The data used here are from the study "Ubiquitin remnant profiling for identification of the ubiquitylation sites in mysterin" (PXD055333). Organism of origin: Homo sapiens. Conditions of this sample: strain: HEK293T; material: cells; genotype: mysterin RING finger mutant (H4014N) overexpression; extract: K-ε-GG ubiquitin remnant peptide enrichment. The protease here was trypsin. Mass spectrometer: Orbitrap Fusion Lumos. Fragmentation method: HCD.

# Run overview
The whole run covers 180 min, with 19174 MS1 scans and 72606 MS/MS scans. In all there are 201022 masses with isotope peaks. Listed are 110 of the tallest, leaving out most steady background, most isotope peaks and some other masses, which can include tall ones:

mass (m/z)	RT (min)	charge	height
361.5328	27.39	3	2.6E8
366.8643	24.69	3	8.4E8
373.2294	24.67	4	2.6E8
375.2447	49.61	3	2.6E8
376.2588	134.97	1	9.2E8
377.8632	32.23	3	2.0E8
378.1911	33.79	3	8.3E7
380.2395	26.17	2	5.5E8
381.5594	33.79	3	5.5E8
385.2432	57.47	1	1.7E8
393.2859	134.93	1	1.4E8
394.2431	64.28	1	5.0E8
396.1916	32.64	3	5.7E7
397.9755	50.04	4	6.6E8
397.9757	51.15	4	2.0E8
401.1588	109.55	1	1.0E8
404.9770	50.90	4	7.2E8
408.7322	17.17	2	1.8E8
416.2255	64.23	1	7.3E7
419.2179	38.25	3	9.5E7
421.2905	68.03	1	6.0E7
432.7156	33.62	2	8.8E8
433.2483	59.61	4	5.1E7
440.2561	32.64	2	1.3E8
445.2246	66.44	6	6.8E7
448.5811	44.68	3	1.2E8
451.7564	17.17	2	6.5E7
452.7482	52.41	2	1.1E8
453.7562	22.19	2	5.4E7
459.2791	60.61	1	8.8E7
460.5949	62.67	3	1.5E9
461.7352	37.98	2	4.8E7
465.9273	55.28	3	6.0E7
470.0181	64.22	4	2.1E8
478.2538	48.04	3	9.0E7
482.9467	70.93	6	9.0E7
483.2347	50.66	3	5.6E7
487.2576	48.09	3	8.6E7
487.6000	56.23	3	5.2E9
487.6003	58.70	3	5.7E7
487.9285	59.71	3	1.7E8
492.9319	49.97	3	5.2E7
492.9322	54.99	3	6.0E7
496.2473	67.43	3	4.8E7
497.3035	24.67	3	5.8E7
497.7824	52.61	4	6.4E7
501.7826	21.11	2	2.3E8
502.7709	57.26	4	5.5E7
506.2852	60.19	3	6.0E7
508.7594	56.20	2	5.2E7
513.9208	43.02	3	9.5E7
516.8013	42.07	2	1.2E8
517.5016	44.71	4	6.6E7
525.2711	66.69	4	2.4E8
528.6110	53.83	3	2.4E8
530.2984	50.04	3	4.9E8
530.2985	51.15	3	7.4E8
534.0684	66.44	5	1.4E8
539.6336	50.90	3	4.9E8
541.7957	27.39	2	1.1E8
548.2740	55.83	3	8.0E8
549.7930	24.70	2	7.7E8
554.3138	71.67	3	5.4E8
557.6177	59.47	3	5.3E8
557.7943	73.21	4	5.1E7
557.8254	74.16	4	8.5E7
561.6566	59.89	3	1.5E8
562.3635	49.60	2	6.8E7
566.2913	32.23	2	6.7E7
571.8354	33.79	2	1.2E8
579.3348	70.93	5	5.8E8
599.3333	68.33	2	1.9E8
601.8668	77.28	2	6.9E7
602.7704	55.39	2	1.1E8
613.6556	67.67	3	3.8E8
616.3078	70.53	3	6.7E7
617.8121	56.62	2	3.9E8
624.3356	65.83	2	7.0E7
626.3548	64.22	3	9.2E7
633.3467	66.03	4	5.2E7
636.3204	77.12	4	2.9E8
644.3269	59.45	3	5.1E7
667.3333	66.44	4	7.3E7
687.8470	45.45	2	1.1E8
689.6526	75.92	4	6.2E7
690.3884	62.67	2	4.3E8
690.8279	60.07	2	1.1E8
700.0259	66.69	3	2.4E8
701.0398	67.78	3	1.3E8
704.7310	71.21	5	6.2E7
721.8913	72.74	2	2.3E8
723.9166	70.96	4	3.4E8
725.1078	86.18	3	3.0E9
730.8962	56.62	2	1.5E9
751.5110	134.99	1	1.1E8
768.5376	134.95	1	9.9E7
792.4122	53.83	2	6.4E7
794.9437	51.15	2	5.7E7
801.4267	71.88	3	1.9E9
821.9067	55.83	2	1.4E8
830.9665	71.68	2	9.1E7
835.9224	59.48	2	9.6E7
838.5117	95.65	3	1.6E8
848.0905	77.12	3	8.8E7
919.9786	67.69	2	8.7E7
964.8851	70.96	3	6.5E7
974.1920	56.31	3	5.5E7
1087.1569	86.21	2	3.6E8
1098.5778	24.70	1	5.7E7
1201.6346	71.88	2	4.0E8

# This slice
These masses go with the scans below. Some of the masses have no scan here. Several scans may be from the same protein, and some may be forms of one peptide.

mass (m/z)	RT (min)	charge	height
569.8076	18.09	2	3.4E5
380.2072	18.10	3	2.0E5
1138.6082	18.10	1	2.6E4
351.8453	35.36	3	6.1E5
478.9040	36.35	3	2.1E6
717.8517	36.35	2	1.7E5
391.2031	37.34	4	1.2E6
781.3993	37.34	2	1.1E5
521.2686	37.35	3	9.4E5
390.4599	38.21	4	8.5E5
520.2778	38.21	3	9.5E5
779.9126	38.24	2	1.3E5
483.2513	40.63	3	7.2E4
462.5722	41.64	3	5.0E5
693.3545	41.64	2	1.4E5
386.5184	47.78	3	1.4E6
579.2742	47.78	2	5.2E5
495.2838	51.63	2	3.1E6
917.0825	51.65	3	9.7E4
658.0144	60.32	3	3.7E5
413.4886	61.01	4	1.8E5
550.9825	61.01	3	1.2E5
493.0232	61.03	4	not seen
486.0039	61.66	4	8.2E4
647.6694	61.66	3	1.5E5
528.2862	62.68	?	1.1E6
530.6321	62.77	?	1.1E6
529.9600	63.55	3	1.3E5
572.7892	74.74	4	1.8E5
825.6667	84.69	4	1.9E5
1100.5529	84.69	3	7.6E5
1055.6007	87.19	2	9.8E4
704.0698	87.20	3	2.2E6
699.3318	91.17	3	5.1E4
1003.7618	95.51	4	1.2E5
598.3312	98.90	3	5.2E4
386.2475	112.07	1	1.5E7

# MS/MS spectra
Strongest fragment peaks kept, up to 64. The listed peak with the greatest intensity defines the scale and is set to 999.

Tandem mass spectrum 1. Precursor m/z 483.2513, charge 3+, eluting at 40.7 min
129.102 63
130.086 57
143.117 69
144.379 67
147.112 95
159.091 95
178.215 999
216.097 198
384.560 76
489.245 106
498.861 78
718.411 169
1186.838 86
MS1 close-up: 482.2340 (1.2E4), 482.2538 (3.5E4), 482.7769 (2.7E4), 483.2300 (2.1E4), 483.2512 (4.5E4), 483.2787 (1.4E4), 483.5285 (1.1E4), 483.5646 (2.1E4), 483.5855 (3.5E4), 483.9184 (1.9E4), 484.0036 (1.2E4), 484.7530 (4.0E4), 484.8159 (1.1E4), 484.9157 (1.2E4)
Proposed sequence: SQIGNTESELK(gg)K (90%)
Source protein: Ganglioside-induced differentiation-associated protein 1 (GDAP1, Q8TB36)
Peak identities: 129.102 -> y1-H2O; 130.086 -> y1-NH3; 147.112 -> y1; 216.097 -> b2; 718.411 -> y5

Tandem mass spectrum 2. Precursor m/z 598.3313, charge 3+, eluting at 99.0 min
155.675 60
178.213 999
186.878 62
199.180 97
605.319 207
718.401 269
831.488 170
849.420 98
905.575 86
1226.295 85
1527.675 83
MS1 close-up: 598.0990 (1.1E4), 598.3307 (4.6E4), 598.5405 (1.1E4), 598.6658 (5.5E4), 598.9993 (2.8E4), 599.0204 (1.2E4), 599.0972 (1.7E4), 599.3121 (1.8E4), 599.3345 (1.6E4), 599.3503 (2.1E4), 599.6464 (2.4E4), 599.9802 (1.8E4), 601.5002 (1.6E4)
Proposed sequence: TDQFPLFLIIMGK(gg)R (90%)
Source protein: FAS-associated factor 1 (FAF1, Q9UNN5)
Peak identities: 605.319 -> y4; 718.401 -> y5; 831.488 -> y6; 849.420 -> b7

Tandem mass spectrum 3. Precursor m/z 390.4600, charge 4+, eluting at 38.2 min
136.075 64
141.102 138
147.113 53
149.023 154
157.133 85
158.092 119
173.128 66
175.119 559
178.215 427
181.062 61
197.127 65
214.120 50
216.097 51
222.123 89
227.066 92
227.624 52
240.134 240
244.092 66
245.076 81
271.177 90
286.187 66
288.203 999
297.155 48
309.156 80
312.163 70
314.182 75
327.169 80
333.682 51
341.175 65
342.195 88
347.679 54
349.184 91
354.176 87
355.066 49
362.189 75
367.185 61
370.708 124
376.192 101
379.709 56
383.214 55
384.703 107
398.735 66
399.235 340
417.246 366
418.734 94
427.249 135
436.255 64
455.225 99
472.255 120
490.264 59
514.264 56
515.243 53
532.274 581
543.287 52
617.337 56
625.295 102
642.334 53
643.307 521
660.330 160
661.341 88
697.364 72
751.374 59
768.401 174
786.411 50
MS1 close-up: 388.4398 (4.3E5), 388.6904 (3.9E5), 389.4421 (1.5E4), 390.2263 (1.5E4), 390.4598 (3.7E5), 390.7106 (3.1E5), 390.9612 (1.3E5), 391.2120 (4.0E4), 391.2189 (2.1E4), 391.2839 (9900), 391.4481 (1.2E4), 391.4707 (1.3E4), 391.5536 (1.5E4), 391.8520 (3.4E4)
Proposed sequence: EKSQK(gg)AIQDEIR (95%)
Source protein: Mitotic spindle assembly checkpoint protein MAD2A (MAD2L1, Q13257)
Peak identities: 158.092 -> y1-NH3; 175.119 -> y1; 216.097 -> internal SQ; 227.066 -> internal DE-H2O; 240.134 -> b2-H2O; 244.092 -> internal QD; 245.076 -> internal DE; 271.177 -> y2-NH3; 286.187 -> internal K(gg)A-CO; 288.203 -> y2; 314.182 -> internal K(gg)A; 327.169 -> b3-H2O; 349.184 -> b5-H2O^2; 384.703 -> b6-H2O^2; 399.235 -> y3-H2O; 417.246 -> y3; 455.225 -> b4-H2O; 514.264 -> y4-H2O; 515.243 -> y4-NH3; 532.274 -> y4; 642.334 -> y10-H2O^2; 643.307 -> y5-NH3; 660.330 -> y5; 697.364 -> b5-H2O; 768.401 -> b6-H2O; 786.411 -> b6

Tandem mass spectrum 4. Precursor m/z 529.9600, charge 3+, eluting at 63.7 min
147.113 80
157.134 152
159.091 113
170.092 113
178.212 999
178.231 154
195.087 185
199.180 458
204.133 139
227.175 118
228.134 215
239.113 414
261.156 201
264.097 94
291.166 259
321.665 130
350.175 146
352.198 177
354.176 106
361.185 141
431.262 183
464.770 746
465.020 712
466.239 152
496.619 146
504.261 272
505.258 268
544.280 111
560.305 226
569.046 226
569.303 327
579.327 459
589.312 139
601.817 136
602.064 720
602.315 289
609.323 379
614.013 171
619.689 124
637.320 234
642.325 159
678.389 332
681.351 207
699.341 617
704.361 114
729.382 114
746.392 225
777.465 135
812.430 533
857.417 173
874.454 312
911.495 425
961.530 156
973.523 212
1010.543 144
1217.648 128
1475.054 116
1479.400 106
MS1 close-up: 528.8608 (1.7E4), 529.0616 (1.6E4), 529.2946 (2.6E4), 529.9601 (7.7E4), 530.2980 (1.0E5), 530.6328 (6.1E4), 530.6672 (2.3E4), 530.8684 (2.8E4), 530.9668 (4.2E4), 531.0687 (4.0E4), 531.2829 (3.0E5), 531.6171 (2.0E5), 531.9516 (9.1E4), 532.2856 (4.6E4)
Proposed sequence: ILSGPFVQK(gg)WNGK (98%)
Source protein: Trifunctional purine biosynthetic protein adenosine-3 (GART, P22102)
Peak identities: 147.113 -> y1; 159.091 -> imm. W; 199.180 -> a2; 204.133 -> y2; 227.175 -> b2; 504.261 -> y4; 609.323 -> y9^2; 681.351 -> y11^2; 746.392 -> y5; 857.417 -> y6-NH3; 874.454 -> y6; 973.523 -> y7; 1217.648 -> y9

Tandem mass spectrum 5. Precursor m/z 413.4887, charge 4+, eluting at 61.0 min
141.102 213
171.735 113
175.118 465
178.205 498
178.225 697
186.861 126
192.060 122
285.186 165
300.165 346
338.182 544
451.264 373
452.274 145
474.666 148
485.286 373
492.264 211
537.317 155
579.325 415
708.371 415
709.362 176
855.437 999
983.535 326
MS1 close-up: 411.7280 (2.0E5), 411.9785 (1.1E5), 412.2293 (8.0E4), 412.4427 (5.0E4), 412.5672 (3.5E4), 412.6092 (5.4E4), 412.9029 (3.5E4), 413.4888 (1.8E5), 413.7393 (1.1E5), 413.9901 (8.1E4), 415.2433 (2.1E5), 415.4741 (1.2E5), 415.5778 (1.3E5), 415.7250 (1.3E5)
Proposed sequence: K(gg)GLAAIKFEGAIYR (95%)
Source protein: Trifunctional purine biosynthetic protein adenosine-3 (GART, P22102)
Peak identities: 175.118 -> y1; 300.165 -> b2; 338.182 -> y2; 451.264 -> y3; 492.264 -> y8^2; 537.317 -> b5-H2O; 579.325 -> y5; 708.371 -> y6; 855.437 -> y7; 983.535 -> y8

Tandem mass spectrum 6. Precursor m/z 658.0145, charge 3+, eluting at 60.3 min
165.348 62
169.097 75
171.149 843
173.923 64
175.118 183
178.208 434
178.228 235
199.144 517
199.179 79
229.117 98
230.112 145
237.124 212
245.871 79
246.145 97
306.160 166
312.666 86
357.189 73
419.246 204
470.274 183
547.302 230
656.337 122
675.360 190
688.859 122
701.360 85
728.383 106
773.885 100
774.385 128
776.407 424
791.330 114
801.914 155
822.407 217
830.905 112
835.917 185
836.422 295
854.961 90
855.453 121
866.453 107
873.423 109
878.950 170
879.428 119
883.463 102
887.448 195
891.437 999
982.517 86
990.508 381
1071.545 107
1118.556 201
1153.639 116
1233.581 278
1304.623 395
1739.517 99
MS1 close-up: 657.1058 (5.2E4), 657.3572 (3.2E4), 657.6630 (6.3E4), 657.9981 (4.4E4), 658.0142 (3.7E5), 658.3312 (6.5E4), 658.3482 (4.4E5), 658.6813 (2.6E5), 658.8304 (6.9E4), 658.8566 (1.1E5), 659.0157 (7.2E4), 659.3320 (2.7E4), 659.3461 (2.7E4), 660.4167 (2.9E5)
Proposed sequence: VVLNK(gg)ADQVDTQQLMR (99%)
Source protein: EH domain-containing protein 4 (EHD4, Q9H223)
Peak identities: 171.149 -> a2; 175.118 -> y1; 199.144 -> b2; 230.112 -> internal TQ; 306.160 -> y2; 357.189 -> internal NK(gg); 419.246 -> y3; 470.274 -> internal LNK(gg); 547.302 -> y4; 675.360 -> y5; 773.885 -> y12^2; 774.385 -> y12^2 iso1; 776.407 -> y6; 830.905 -> y13^2; 873.423 -> y7-H2O; 887.448 -> y14^2; 891.437 -> y7; 982.517 -> b8; 990.508 -> y8; 1118.556 -> y9; 1233.581 -> y10; 1304.623 -> y11

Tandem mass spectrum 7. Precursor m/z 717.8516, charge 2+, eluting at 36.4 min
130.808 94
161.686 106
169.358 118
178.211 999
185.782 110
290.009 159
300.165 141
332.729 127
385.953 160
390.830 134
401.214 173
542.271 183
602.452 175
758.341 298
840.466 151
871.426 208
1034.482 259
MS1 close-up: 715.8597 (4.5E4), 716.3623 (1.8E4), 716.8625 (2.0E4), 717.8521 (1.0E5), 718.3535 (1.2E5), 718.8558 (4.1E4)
Proposed sequence: K(gg)GTYLTDETHR (99%)
Source protein: Membrane cofactor protein (CD46, P15529)
Peak identities: 300.165 -> b2; 401.214 -> b3; 542.271 -> y4; 758.341 -> y6; 871.426 -> y7; 1034.482 -> y8

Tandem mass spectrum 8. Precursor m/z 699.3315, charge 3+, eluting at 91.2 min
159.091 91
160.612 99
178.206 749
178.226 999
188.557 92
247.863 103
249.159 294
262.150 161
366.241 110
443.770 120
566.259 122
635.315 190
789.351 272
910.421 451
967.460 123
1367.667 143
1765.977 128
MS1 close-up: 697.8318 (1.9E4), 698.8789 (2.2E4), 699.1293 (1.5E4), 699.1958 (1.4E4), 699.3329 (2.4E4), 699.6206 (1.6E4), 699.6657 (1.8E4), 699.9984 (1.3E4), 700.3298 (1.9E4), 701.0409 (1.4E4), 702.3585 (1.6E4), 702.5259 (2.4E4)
Proposed sequence: unknown

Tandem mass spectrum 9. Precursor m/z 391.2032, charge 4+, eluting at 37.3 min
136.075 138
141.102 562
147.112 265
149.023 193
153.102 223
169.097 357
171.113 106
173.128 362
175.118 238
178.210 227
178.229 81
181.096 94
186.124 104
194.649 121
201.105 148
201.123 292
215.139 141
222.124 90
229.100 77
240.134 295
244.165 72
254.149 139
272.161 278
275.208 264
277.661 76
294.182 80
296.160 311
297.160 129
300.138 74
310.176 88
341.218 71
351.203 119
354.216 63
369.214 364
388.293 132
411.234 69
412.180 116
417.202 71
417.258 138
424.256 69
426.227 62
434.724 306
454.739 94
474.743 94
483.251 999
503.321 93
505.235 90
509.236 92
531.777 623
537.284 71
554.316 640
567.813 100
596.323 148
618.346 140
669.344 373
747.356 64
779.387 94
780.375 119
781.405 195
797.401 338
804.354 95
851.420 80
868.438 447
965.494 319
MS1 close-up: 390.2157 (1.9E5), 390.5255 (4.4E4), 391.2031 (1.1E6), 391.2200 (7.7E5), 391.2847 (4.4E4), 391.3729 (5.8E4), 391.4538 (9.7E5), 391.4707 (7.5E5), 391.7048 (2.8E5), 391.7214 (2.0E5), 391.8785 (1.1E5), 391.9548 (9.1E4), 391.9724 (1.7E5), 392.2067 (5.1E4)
Proposed sequence: TVAPMPPAQDHK(gg)R (99%)
Source protein: Trifunctional purine biosynthetic protein adenosine-3 (GART, P22102)
Peak identities: 141.102 -> internal AP-CO; 169.097 -> internal AP; 171.113 -> internal VA; 173.128 -> a2; 175.118 -> y1; 201.105 -> internal PM-CO; 201.123 -> b2; 229.100 -> internal PM; 244.165 -> a3; 254.149 -> b3-H2O; 272.161 -> b3; 277.661 -> y3^2; 300.138 -> internal APM; 341.218 -> a4; 351.203 -> b4-H2O; 369.214 -> b4; 412.180 -> internal PAQD; 417.258 -> y2; 434.724 -> y6^2; 483.251 -> y7^2; 509.236 -> internal PPAQD; 531.777 -> y8^2; 537.284 -> y3-NH3; 554.316 -> y3; 669.344 -> y4; 779.387 -> y5-H2O; 780.375 -> y5-NH3; 781.405 -> precursor^2; 797.401 -> y5; 851.420 -> y6-NH3; 868.438 -> y6; 965.494 -> y7

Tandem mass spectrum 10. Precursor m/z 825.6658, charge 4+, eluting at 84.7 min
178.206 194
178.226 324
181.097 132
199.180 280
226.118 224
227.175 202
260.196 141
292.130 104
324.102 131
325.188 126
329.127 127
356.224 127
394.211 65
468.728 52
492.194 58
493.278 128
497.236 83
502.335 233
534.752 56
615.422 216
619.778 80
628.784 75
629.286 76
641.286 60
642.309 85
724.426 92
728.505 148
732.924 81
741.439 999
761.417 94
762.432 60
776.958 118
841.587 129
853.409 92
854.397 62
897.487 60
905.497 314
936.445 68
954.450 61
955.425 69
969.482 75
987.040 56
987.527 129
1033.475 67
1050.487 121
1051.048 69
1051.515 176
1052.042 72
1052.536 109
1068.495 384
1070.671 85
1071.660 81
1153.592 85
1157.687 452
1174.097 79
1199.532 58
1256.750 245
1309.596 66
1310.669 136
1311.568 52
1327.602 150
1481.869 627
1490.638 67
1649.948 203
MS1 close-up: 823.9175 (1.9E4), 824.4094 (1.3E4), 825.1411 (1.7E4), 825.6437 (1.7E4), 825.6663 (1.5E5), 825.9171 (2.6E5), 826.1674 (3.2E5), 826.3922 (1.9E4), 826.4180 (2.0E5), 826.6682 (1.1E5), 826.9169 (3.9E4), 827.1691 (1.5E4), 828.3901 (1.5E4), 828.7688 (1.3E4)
Proposed sequence: LLEGDGGPNTGGMGAYC(cam)PAPQVSNDLLLK(gg)IK (99%)
Source protein: Trifunctional purine biosynthetic protein adenosine-3 (GART, P22102)
Peak identities: 199.180 -> a2; 226.118 -> internal PQ; 227.175 -> b2; 260.196 -> y2; 292.130 -> internal GAY; 324.102 -> internal YC(cam); 325.188 -> internal PQV; 329.127 -> internal C(cam)PA; 356.224 -> b3; 394.211 -> internal PAPQ; 492.194 -> internal AYC(cam)P; 493.278 -> internal PAPQV; 502.335 -> y3; 615.422 -> y4; 641.286 -> internal PQVSND; 642.309 -> b7; 728.505 -> y5; 732.924 -> y12-NH3^2; 741.439 -> y12^2; 776.958 -> y13^2; 841.587 -> y6; 853.409 -> b9; 905.497 -> y15^2; 936.445 -> b10-H2O; 954.450 -> b10; 987.040 -> y16^2; 1050.487 -> b12-H2O; 1051.048 -> y18^2; 1068.495 -> b12; 1070.671 -> y8; 1157.687 -> y9; 1199.532 -> b13; 1256.750 -> y10; 1309.596 -> b15-H2O; 1327.602 -> b15; 1481.869 -> y12; 1490.638 -> b16; 1649.948 -> y14

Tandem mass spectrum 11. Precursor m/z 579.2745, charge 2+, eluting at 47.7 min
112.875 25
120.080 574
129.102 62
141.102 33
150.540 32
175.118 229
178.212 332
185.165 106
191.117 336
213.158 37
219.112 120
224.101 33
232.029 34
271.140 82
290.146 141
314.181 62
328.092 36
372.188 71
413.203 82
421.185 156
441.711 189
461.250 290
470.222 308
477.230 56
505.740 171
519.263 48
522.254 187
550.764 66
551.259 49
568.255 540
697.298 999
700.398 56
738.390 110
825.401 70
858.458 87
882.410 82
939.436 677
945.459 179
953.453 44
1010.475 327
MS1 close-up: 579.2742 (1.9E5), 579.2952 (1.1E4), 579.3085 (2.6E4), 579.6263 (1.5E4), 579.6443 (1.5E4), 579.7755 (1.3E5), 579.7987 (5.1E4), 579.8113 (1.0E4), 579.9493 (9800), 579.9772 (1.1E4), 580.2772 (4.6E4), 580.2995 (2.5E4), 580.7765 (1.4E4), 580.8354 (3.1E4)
Proposed sequence: FAK(gg)EFMDR (99%)
Source protein: Trifunctional purine biosynthetic protein adenosine-3 (GART, P22102)
Peak identities: 120.080 -> imm. F; 175.118 -> y1; 191.117 -> a2; 219.112 -> b2; 290.146 -> y2; 314.181 -> internal AK(gg); 372.188 -> internal K(gg)E; 421.185 -> y3; 461.250 -> b3; 470.222 -> y6^2; 505.740 -> y7^2; 568.255 -> y4; 697.298 -> y5; 939.436 -> y6; 1010.475 -> y7

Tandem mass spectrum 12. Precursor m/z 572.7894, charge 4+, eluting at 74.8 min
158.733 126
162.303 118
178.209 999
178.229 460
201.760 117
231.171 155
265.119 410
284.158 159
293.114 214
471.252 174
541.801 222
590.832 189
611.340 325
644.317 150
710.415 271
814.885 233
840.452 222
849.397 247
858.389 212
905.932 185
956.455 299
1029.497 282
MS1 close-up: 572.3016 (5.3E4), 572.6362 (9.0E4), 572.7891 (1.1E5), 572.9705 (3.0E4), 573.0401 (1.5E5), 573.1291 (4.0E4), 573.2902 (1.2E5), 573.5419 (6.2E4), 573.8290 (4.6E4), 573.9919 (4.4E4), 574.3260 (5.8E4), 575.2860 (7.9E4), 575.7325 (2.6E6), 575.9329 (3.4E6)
Proposed sequence: TMDRFDDHK(gg)GPTISLTQIV (60%)
Source protein: V-type proton ATPase subunit S1 (ATP6AP1, Q15904), if the peptide is right
Peak identities: 231.171 -> y2; 814.885 -> b13^2; 849.397 -> b14-H2O^2; 858.389 -> b14^2; 905.932 -> b15-H2O^2; 956.455 -> b16-H2O^2; 1029.497 -> b17^2

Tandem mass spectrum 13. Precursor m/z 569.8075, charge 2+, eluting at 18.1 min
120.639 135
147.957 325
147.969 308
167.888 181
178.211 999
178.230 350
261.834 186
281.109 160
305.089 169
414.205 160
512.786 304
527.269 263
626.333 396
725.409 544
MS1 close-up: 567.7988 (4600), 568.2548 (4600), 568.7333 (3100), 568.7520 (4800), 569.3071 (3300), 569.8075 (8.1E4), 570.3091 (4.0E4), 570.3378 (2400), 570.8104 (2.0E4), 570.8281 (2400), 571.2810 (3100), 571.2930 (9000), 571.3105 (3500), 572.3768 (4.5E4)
Proposed sequence: NGK(gg)VVTHGGR (90%)
Source protein: Trifunctional purine biosynthetic protein adenosine-3 (GART, P22102)
Peak identities: 414.205 -> b3; 512.786 -> y9^2; 527.269 -> y5; 626.333 -> y6; 725.409 -> y7

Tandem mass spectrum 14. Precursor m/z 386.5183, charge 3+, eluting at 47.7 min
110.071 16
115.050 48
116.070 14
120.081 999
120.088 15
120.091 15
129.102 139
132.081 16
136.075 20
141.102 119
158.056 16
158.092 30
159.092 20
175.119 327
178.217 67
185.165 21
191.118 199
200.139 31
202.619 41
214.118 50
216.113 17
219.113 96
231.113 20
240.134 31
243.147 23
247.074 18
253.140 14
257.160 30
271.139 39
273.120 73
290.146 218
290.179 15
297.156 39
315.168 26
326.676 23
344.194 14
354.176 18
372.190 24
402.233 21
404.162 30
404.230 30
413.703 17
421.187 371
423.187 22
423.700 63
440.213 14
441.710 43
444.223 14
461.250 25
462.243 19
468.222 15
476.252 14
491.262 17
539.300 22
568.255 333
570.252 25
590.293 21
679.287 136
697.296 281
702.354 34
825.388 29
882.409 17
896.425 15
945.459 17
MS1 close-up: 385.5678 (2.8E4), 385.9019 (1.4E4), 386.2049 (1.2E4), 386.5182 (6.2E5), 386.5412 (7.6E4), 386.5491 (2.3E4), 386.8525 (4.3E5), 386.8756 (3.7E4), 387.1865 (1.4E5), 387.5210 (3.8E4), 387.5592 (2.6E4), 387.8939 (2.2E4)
The same neutral mass as scan 11, in a different charge state and at about the same time. Shared peaks include that scan's b2, b3, y1, y2, y3, y4 and y5.
Proposed sequence: FAK(gg)EFMDR (99%)
Source protein: Trifunctional purine biosynthetic protein adenosine-3 (GART, P22102)
Peak identities: 120.081 -> imm. F; 158.092 -> y1-NH3; 175.119 -> y1; 191.118 -> a2; 219.113 -> b2; 247.074 -> internal MD; 273.120 -> y2-NH3; 290.146 -> y2; 344.194 -> internal K(gg)E-CO; 354.176 -> internal K(gg)E-H2O; 372.190 -> internal K(gg)E; 404.162 -> y3-NH3; 421.187 -> y3; 444.223 -> b3-NH3; 461.250 -> b3; 568.255 -> y4; 590.293 -> b4; 679.287 -> y5-H2O; 697.296 -> y5

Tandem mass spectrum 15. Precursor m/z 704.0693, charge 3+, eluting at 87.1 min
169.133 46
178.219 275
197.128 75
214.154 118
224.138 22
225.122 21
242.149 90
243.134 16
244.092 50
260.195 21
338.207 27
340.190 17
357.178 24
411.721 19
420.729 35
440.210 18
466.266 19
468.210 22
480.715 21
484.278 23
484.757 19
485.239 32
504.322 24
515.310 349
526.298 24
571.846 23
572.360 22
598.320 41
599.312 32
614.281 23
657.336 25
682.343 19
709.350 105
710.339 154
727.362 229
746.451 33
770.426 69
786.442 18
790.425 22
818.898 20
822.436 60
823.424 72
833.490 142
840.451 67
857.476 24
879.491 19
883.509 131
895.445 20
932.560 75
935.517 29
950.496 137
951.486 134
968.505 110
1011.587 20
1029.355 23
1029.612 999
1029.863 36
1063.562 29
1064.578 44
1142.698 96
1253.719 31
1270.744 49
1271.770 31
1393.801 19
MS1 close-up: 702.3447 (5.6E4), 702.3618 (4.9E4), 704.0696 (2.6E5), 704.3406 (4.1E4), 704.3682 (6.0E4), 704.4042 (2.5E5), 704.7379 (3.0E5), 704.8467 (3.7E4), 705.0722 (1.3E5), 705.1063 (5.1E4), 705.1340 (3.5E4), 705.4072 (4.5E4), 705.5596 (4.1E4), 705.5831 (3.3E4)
Proposed sequence: QILENELQIPVSK(gg)MLLK (99%)
Source protein: FAS-associated factor 1 (FAF1, Q9UNN5)
Peak identities: 169.133 -> internal PV-CO; 197.128 -> internal PV; 214.154 -> a2; 224.138 -> b2-H2O; 225.122 -> b2-NH3; 242.149 -> b2; 243.134 -> internal LE; 244.092 -> internal EN; 260.195 -> y2; 338.207 -> b3-NH3; 357.178 -> internal LEN; 466.266 -> b4-H2O; 484.278 -> b4; 485.239 -> internal NELQ; 504.322 -> y4; 515.310 -> y8^2; 526.298 -> internal PVSK(gg); 571.846 -> y9^2; 598.320 -> b5; 657.336 -> internal PVSK(gg)M; 709.350 -> b6-H2O; 710.339 -> b6-NH3; 727.362 -> b6; 746.451 -> y5; 770.426 -> internal PVSK(gg)ML; 822.436 -> b7-H2O; 823.424 -> b7-NH3; 833.490 -> y6; 840.451 -> b7; 932.560 -> y7; 950.496 -> b8-H2O; 951.486 -> b8-NH3; 968.505 -> b8; 1029.612 -> y8; 1142.698 -> y9; 1253.719 -> y10-NH3; 1270.744 -> y10

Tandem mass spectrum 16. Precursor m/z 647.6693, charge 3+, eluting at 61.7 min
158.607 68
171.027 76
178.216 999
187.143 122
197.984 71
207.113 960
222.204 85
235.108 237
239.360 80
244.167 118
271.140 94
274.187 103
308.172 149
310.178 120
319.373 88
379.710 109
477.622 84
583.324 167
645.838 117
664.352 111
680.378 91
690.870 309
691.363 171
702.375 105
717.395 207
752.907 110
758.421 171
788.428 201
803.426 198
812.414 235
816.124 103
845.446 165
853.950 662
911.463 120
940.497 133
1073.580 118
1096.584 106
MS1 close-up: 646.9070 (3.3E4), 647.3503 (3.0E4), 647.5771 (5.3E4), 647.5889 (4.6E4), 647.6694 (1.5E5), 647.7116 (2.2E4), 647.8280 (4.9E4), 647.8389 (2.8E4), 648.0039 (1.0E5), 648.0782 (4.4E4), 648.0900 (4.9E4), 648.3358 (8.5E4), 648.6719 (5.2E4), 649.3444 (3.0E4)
Proposed sequence: SFTTTIHK(gg)VNSMVAYK (90%)
Source protein: Mitotic spindle assembly checkpoint protein MAD2A (MAD2L1, Q13257)
Peak identities: 207.113 -> a2; 235.108 -> b2; 310.178 -> y2; 645.838 -> y10^2; 702.375 -> y11^2; 752.907 -> y12^2; 803.426 -> y13^2; 845.446 -> y14-NH3^2; 853.950 -> y14^2; 911.463 -> y8

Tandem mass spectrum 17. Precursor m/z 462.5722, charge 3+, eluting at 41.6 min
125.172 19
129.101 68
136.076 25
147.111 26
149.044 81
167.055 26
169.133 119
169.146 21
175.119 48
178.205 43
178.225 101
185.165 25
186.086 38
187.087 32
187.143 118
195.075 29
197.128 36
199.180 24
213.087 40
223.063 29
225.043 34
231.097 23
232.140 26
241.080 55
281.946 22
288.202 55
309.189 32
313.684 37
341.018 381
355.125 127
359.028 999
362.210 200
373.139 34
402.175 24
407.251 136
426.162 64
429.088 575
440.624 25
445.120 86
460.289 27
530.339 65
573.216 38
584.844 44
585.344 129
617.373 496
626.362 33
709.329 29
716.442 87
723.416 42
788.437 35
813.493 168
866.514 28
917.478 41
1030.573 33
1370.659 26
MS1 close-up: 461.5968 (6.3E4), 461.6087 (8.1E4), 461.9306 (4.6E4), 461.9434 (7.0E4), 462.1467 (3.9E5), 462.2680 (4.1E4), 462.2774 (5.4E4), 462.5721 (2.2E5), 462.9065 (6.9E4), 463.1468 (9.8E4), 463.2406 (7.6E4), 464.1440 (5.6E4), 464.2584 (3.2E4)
Proposed sequence: EENAEPVSK(gg)LR (99%)
Source protein: FAS-associated factor 1 (FAF1, Q9UNN5)
Peak identities: 175.119 -> y1; 231.097 -> a2; 241.080 -> b2-H2O; 288.202 -> y2; 309.189 -> y4^2; 355.125 -> b3-H2O; 373.139 -> b3; 407.251 -> y6^2; 426.162 -> b4-H2O; 530.339 -> y3; 573.216 -> b5; 617.373 -> y4; 716.442 -> y5; 813.493 -> y6

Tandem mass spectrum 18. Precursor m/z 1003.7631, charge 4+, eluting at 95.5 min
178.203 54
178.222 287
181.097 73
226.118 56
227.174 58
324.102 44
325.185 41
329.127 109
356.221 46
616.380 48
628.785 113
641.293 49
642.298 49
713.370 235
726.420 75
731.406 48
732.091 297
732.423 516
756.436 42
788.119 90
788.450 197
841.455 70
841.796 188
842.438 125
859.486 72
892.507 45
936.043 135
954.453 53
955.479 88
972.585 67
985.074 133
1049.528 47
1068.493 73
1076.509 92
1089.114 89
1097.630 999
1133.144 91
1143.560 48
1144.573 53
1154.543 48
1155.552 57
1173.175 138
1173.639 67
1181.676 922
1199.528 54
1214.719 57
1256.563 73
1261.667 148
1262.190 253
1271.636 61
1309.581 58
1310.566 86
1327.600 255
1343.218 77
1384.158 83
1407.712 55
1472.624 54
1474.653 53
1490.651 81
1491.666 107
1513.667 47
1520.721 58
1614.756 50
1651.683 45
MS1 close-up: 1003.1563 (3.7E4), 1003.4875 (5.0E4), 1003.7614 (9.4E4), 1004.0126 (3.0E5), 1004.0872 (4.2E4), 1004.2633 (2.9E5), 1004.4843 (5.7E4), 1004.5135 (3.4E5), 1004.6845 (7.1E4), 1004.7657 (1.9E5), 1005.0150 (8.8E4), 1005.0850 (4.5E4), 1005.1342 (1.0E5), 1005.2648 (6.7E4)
Compared with scan 10, the neutral mass is about 712.39 Da heavier. Recurring here: that scan's b2, b3, b7, b10, b12, b13, b15 and b16. Shifted by that mass, divided by the ion's charge: that scan's y2 to 972.585 (y8 here), y3 to 1214.719 (y9 here), y12^2 to 1097.630 (y18^2 here), y13^2 to 1133.144 (y19^2 here), y15^2 to 1261.667 (y21^2 here).
Proposed sequence: LLEGDGGPNTGGMGAYC(cam)PAPQVSNDLLLK(gg)IKDTVLQR (98%)
Source protein: Trifunctional purine biosynthetic protein adenosine-3 (GART, P22102)
Peak identities: 226.118 -> internal PQ; 227.174 -> b2; 324.102 -> internal YC(cam); 325.185 -> internal PQV; 329.127 -> internal C(cam)PA; 356.221 -> b3; 616.380 -> y5; 642.298 -> b7; 731.406 -> y6; 732.091 -> y18^3; 732.423 -> y18^3 iso1; 788.119 -> y20^3; 788.450 -> y20^3 iso1; 841.455 -> y21^3; 841.796 -> y21^3 iso1; 859.486 -> y7; 954.453 -> b10; 972.585 -> y8; 985.074 -> y16^2; 1068.493 -> b12; 1089.114 -> y18-NH3^2; 1097.630 -> y18^2; 1133.144 -> y19^2; 1173.175 -> y20-NH3^2; 1181.676 -> y20^2; 1199.528 -> b13; 1214.719 -> y9; 1256.563 -> b14; 1261.667 -> y21^2; 1309.581 -> b15-H2O; 1310.566 -> b15-NH3; 1327.600 -> b15; 1343.218 -> y22^2; 1472.624 -> b16-H2O; 1490.651 -> b16; 1491.666 -> b16 iso1; 1520.721 -> b29^2

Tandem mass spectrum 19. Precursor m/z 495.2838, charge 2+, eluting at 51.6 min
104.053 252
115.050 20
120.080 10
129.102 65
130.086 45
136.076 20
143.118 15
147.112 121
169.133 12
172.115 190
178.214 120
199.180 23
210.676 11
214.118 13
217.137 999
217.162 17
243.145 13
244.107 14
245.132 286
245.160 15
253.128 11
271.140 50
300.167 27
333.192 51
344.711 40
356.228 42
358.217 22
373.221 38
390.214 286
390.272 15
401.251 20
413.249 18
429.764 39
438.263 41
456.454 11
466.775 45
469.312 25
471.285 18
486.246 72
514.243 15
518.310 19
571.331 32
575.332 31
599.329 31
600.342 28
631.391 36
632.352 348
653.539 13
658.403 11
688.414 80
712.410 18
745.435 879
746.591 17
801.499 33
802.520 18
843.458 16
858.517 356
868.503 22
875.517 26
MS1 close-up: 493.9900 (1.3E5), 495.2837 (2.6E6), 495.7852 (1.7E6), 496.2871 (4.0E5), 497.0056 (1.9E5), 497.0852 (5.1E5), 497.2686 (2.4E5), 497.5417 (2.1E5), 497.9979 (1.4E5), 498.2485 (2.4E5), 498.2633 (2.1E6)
Proposed sequence: MLLK(gg)GWK (99%)
Source protein: FAS-associated factor 1 (FAF1, Q9UNN5)
Peak identities: 104.053 -> imm. M; 129.102 -> y1-H2O; 130.086 -> y1-NH3; 147.112 -> y1; 217.137 -> a2; 244.107 -> internal GW; 245.132 -> b2; 300.167 -> internal K(gg)G; 333.192 -> y2; 356.228 -> internal LK(gg); 358.217 -> b3; 373.221 -> y5^2; 390.214 -> y3; 413.249 -> internal LK(gg)G; 429.764 -> y6^2; 469.312 -> internal LLK(gg); 486.246 -> internal K(gg)GW; 599.329 -> internal LK(gg)GW; 632.352 -> y4; 745.435 -> y5; 843.458 -> b6; 858.517 -> y6

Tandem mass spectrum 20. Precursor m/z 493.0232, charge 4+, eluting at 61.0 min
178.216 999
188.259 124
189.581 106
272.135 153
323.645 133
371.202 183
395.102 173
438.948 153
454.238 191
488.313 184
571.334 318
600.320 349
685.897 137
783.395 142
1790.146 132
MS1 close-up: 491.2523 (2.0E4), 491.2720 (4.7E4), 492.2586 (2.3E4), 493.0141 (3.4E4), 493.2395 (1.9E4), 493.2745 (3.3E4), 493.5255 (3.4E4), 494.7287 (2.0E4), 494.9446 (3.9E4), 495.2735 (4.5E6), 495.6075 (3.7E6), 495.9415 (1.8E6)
Proposed sequence: RDVTQLDPNK(gg)SLLEVK (90%)
Source protein: FAS-associated factor 1 (FAF1, Q9UNN5)
Peak identities: 272.135 -> b2; 371.202 -> b3; 454.238 -> b4-H2O; 488.313 -> y4; 571.334 -> y9^2; 600.320 -> b5

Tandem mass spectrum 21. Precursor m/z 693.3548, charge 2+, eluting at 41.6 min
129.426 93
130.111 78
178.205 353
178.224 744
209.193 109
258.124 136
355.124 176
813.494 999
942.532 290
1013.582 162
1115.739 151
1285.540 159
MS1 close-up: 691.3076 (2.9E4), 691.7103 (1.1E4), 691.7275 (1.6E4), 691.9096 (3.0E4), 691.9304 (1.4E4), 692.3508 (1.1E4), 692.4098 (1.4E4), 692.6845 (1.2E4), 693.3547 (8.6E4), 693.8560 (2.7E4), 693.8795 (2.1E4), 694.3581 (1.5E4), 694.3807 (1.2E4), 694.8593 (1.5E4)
Proposed sequence: EENAEPVSK(gg)LR (90%)
Source protein: FAS-associated factor 1 (FAF1, Q9UNN5)
Peak identities: 355.124 -> b3-H2O; 813.494 -> y6; 942.532 -> y7; 1013.582 -> y8

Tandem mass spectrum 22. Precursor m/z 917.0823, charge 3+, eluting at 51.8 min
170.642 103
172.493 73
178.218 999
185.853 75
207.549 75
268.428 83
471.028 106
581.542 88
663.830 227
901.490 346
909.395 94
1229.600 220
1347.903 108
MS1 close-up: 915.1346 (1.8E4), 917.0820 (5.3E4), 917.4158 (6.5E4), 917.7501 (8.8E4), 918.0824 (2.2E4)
Proposed sequence: (ac)-AM(ox)NYNAKDEVDGGPPC(cam)APGGTAK(gg)TR (60%)
Source protein: Cell cycle control protein 50A (TMEM30A, Q9NV96), if the peptide is right
Peak identities: 663.830 -> y12^2; 901.490 -> y8; 1229.600 -> y11

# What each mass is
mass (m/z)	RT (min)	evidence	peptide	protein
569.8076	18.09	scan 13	NGK(gg)VVTHGGR	GART
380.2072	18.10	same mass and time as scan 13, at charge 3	NGK(gg)VVTHGGR	GART
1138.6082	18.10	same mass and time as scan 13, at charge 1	NGK(gg)VVTHGGR	GART
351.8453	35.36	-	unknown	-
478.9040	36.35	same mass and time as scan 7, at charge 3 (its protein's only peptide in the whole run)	K(gg)GTYLTDETHR	CD46 (rests on one peptide)
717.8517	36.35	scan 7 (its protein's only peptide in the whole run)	K(gg)GTYLTDETHR	CD46 (rests on one peptide)
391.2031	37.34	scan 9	TVAPMPPAQDHK(gg)R	GART
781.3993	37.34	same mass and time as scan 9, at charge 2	TVAPMPPAQDHK(gg)R	GART
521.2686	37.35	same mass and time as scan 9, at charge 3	TVAPMPPAQDHK(gg)R	GART
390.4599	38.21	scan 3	EKSQK(gg)AIQDEIR	MAD2L1
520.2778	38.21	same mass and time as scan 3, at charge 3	EKSQK(gg)AIQDEIR	MAD2L1
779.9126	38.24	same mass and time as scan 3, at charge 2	EKSQK(gg)AIQDEIR	MAD2L1
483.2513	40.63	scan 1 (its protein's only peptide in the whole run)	SQIGNTESELK(gg)K	GDAP1 (rests on one peptide)
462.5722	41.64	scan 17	EENAEPVSK(gg)LR	FAF1
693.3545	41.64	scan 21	EENAEPVSK(gg)LR	FAF1
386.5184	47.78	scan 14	FAK(gg)EFMDR	GART
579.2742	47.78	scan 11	FAK(gg)EFMDR	GART
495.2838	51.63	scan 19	MLLK(gg)GWK	FAF1
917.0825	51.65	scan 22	(ac)-AM(ox)NYNAKDEVDGGPPC(cam)APGGTAK(gg)TR (uncertain)	TMEM30A, if the peptide is right
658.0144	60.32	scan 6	VVLNK(gg)ADQVDTQQLMR	EHD4
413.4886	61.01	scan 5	K(gg)GLAAIKFEGAIYR	GART
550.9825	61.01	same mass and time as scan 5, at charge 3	K(gg)GLAAIKFEGAIYR	GART
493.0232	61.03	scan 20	RDVTQLDPNK(gg)SLLEVK	FAF1
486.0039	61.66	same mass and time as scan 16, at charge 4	SFTTTIHK(gg)VNSMVAYK	MAD2L1
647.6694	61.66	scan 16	SFTTTIHK(gg)VNSMVAYK	MAD2L1
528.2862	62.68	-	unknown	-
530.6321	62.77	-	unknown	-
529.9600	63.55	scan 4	ILSGPFVQK(gg)WNGK	GART
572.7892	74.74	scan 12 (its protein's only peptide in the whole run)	TMDRFDDHK(gg)GPTISLTQIV (uncertain)	ATP6AP1, if the peptide is right (rests on one peptide)
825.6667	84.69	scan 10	LLEGDGGPNTGGMGAYC(cam)PAPQVSNDLLLK(gg)IK	GART
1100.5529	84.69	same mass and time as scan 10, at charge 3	LLEGDGGPNTGGMGAYC(cam)PAPQVSNDLLLK(gg)IK	GART
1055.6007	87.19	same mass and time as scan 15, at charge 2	QILENELQIPVSK(gg)MLLK	FAF1
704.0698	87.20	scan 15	QILENELQIPVSK(gg)MLLK	FAF1
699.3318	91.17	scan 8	unknown	-
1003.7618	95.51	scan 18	LLEGDGGPNTGGMGAYC(cam)PAPQVSNDLLLK(gg)IKDTVLQR	GART
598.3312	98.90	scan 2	TDQFPLFLIIMGK(gg)R	FAF1
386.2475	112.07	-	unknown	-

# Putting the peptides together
- Scans 2, 15, 17, 19, 20 and 21: 5 peptides of FAS-associated factor 1 (FAF1, Q9UNN5). These scans cover residues 127-146, 445-458, 567-577 and 622-637 of its 650 residues.
- Scans 3 and 16: 2 peptides of Mitotic spindle assembly checkpoint protein MAD2A (MAD2L1, Q13257). These scans cover residues 118-129 and 185-200 of its 205 residues.
- Scans 4, 5, 9, 10, 11, 13, 14 and 18: 7 peptides of Trifunctional purine biosynthetic protein adenosine-3 (GART, P22102). These scans cover residues 109-116, 208-257, 376-385, 405-418 and 898-910 of its 1010 residues.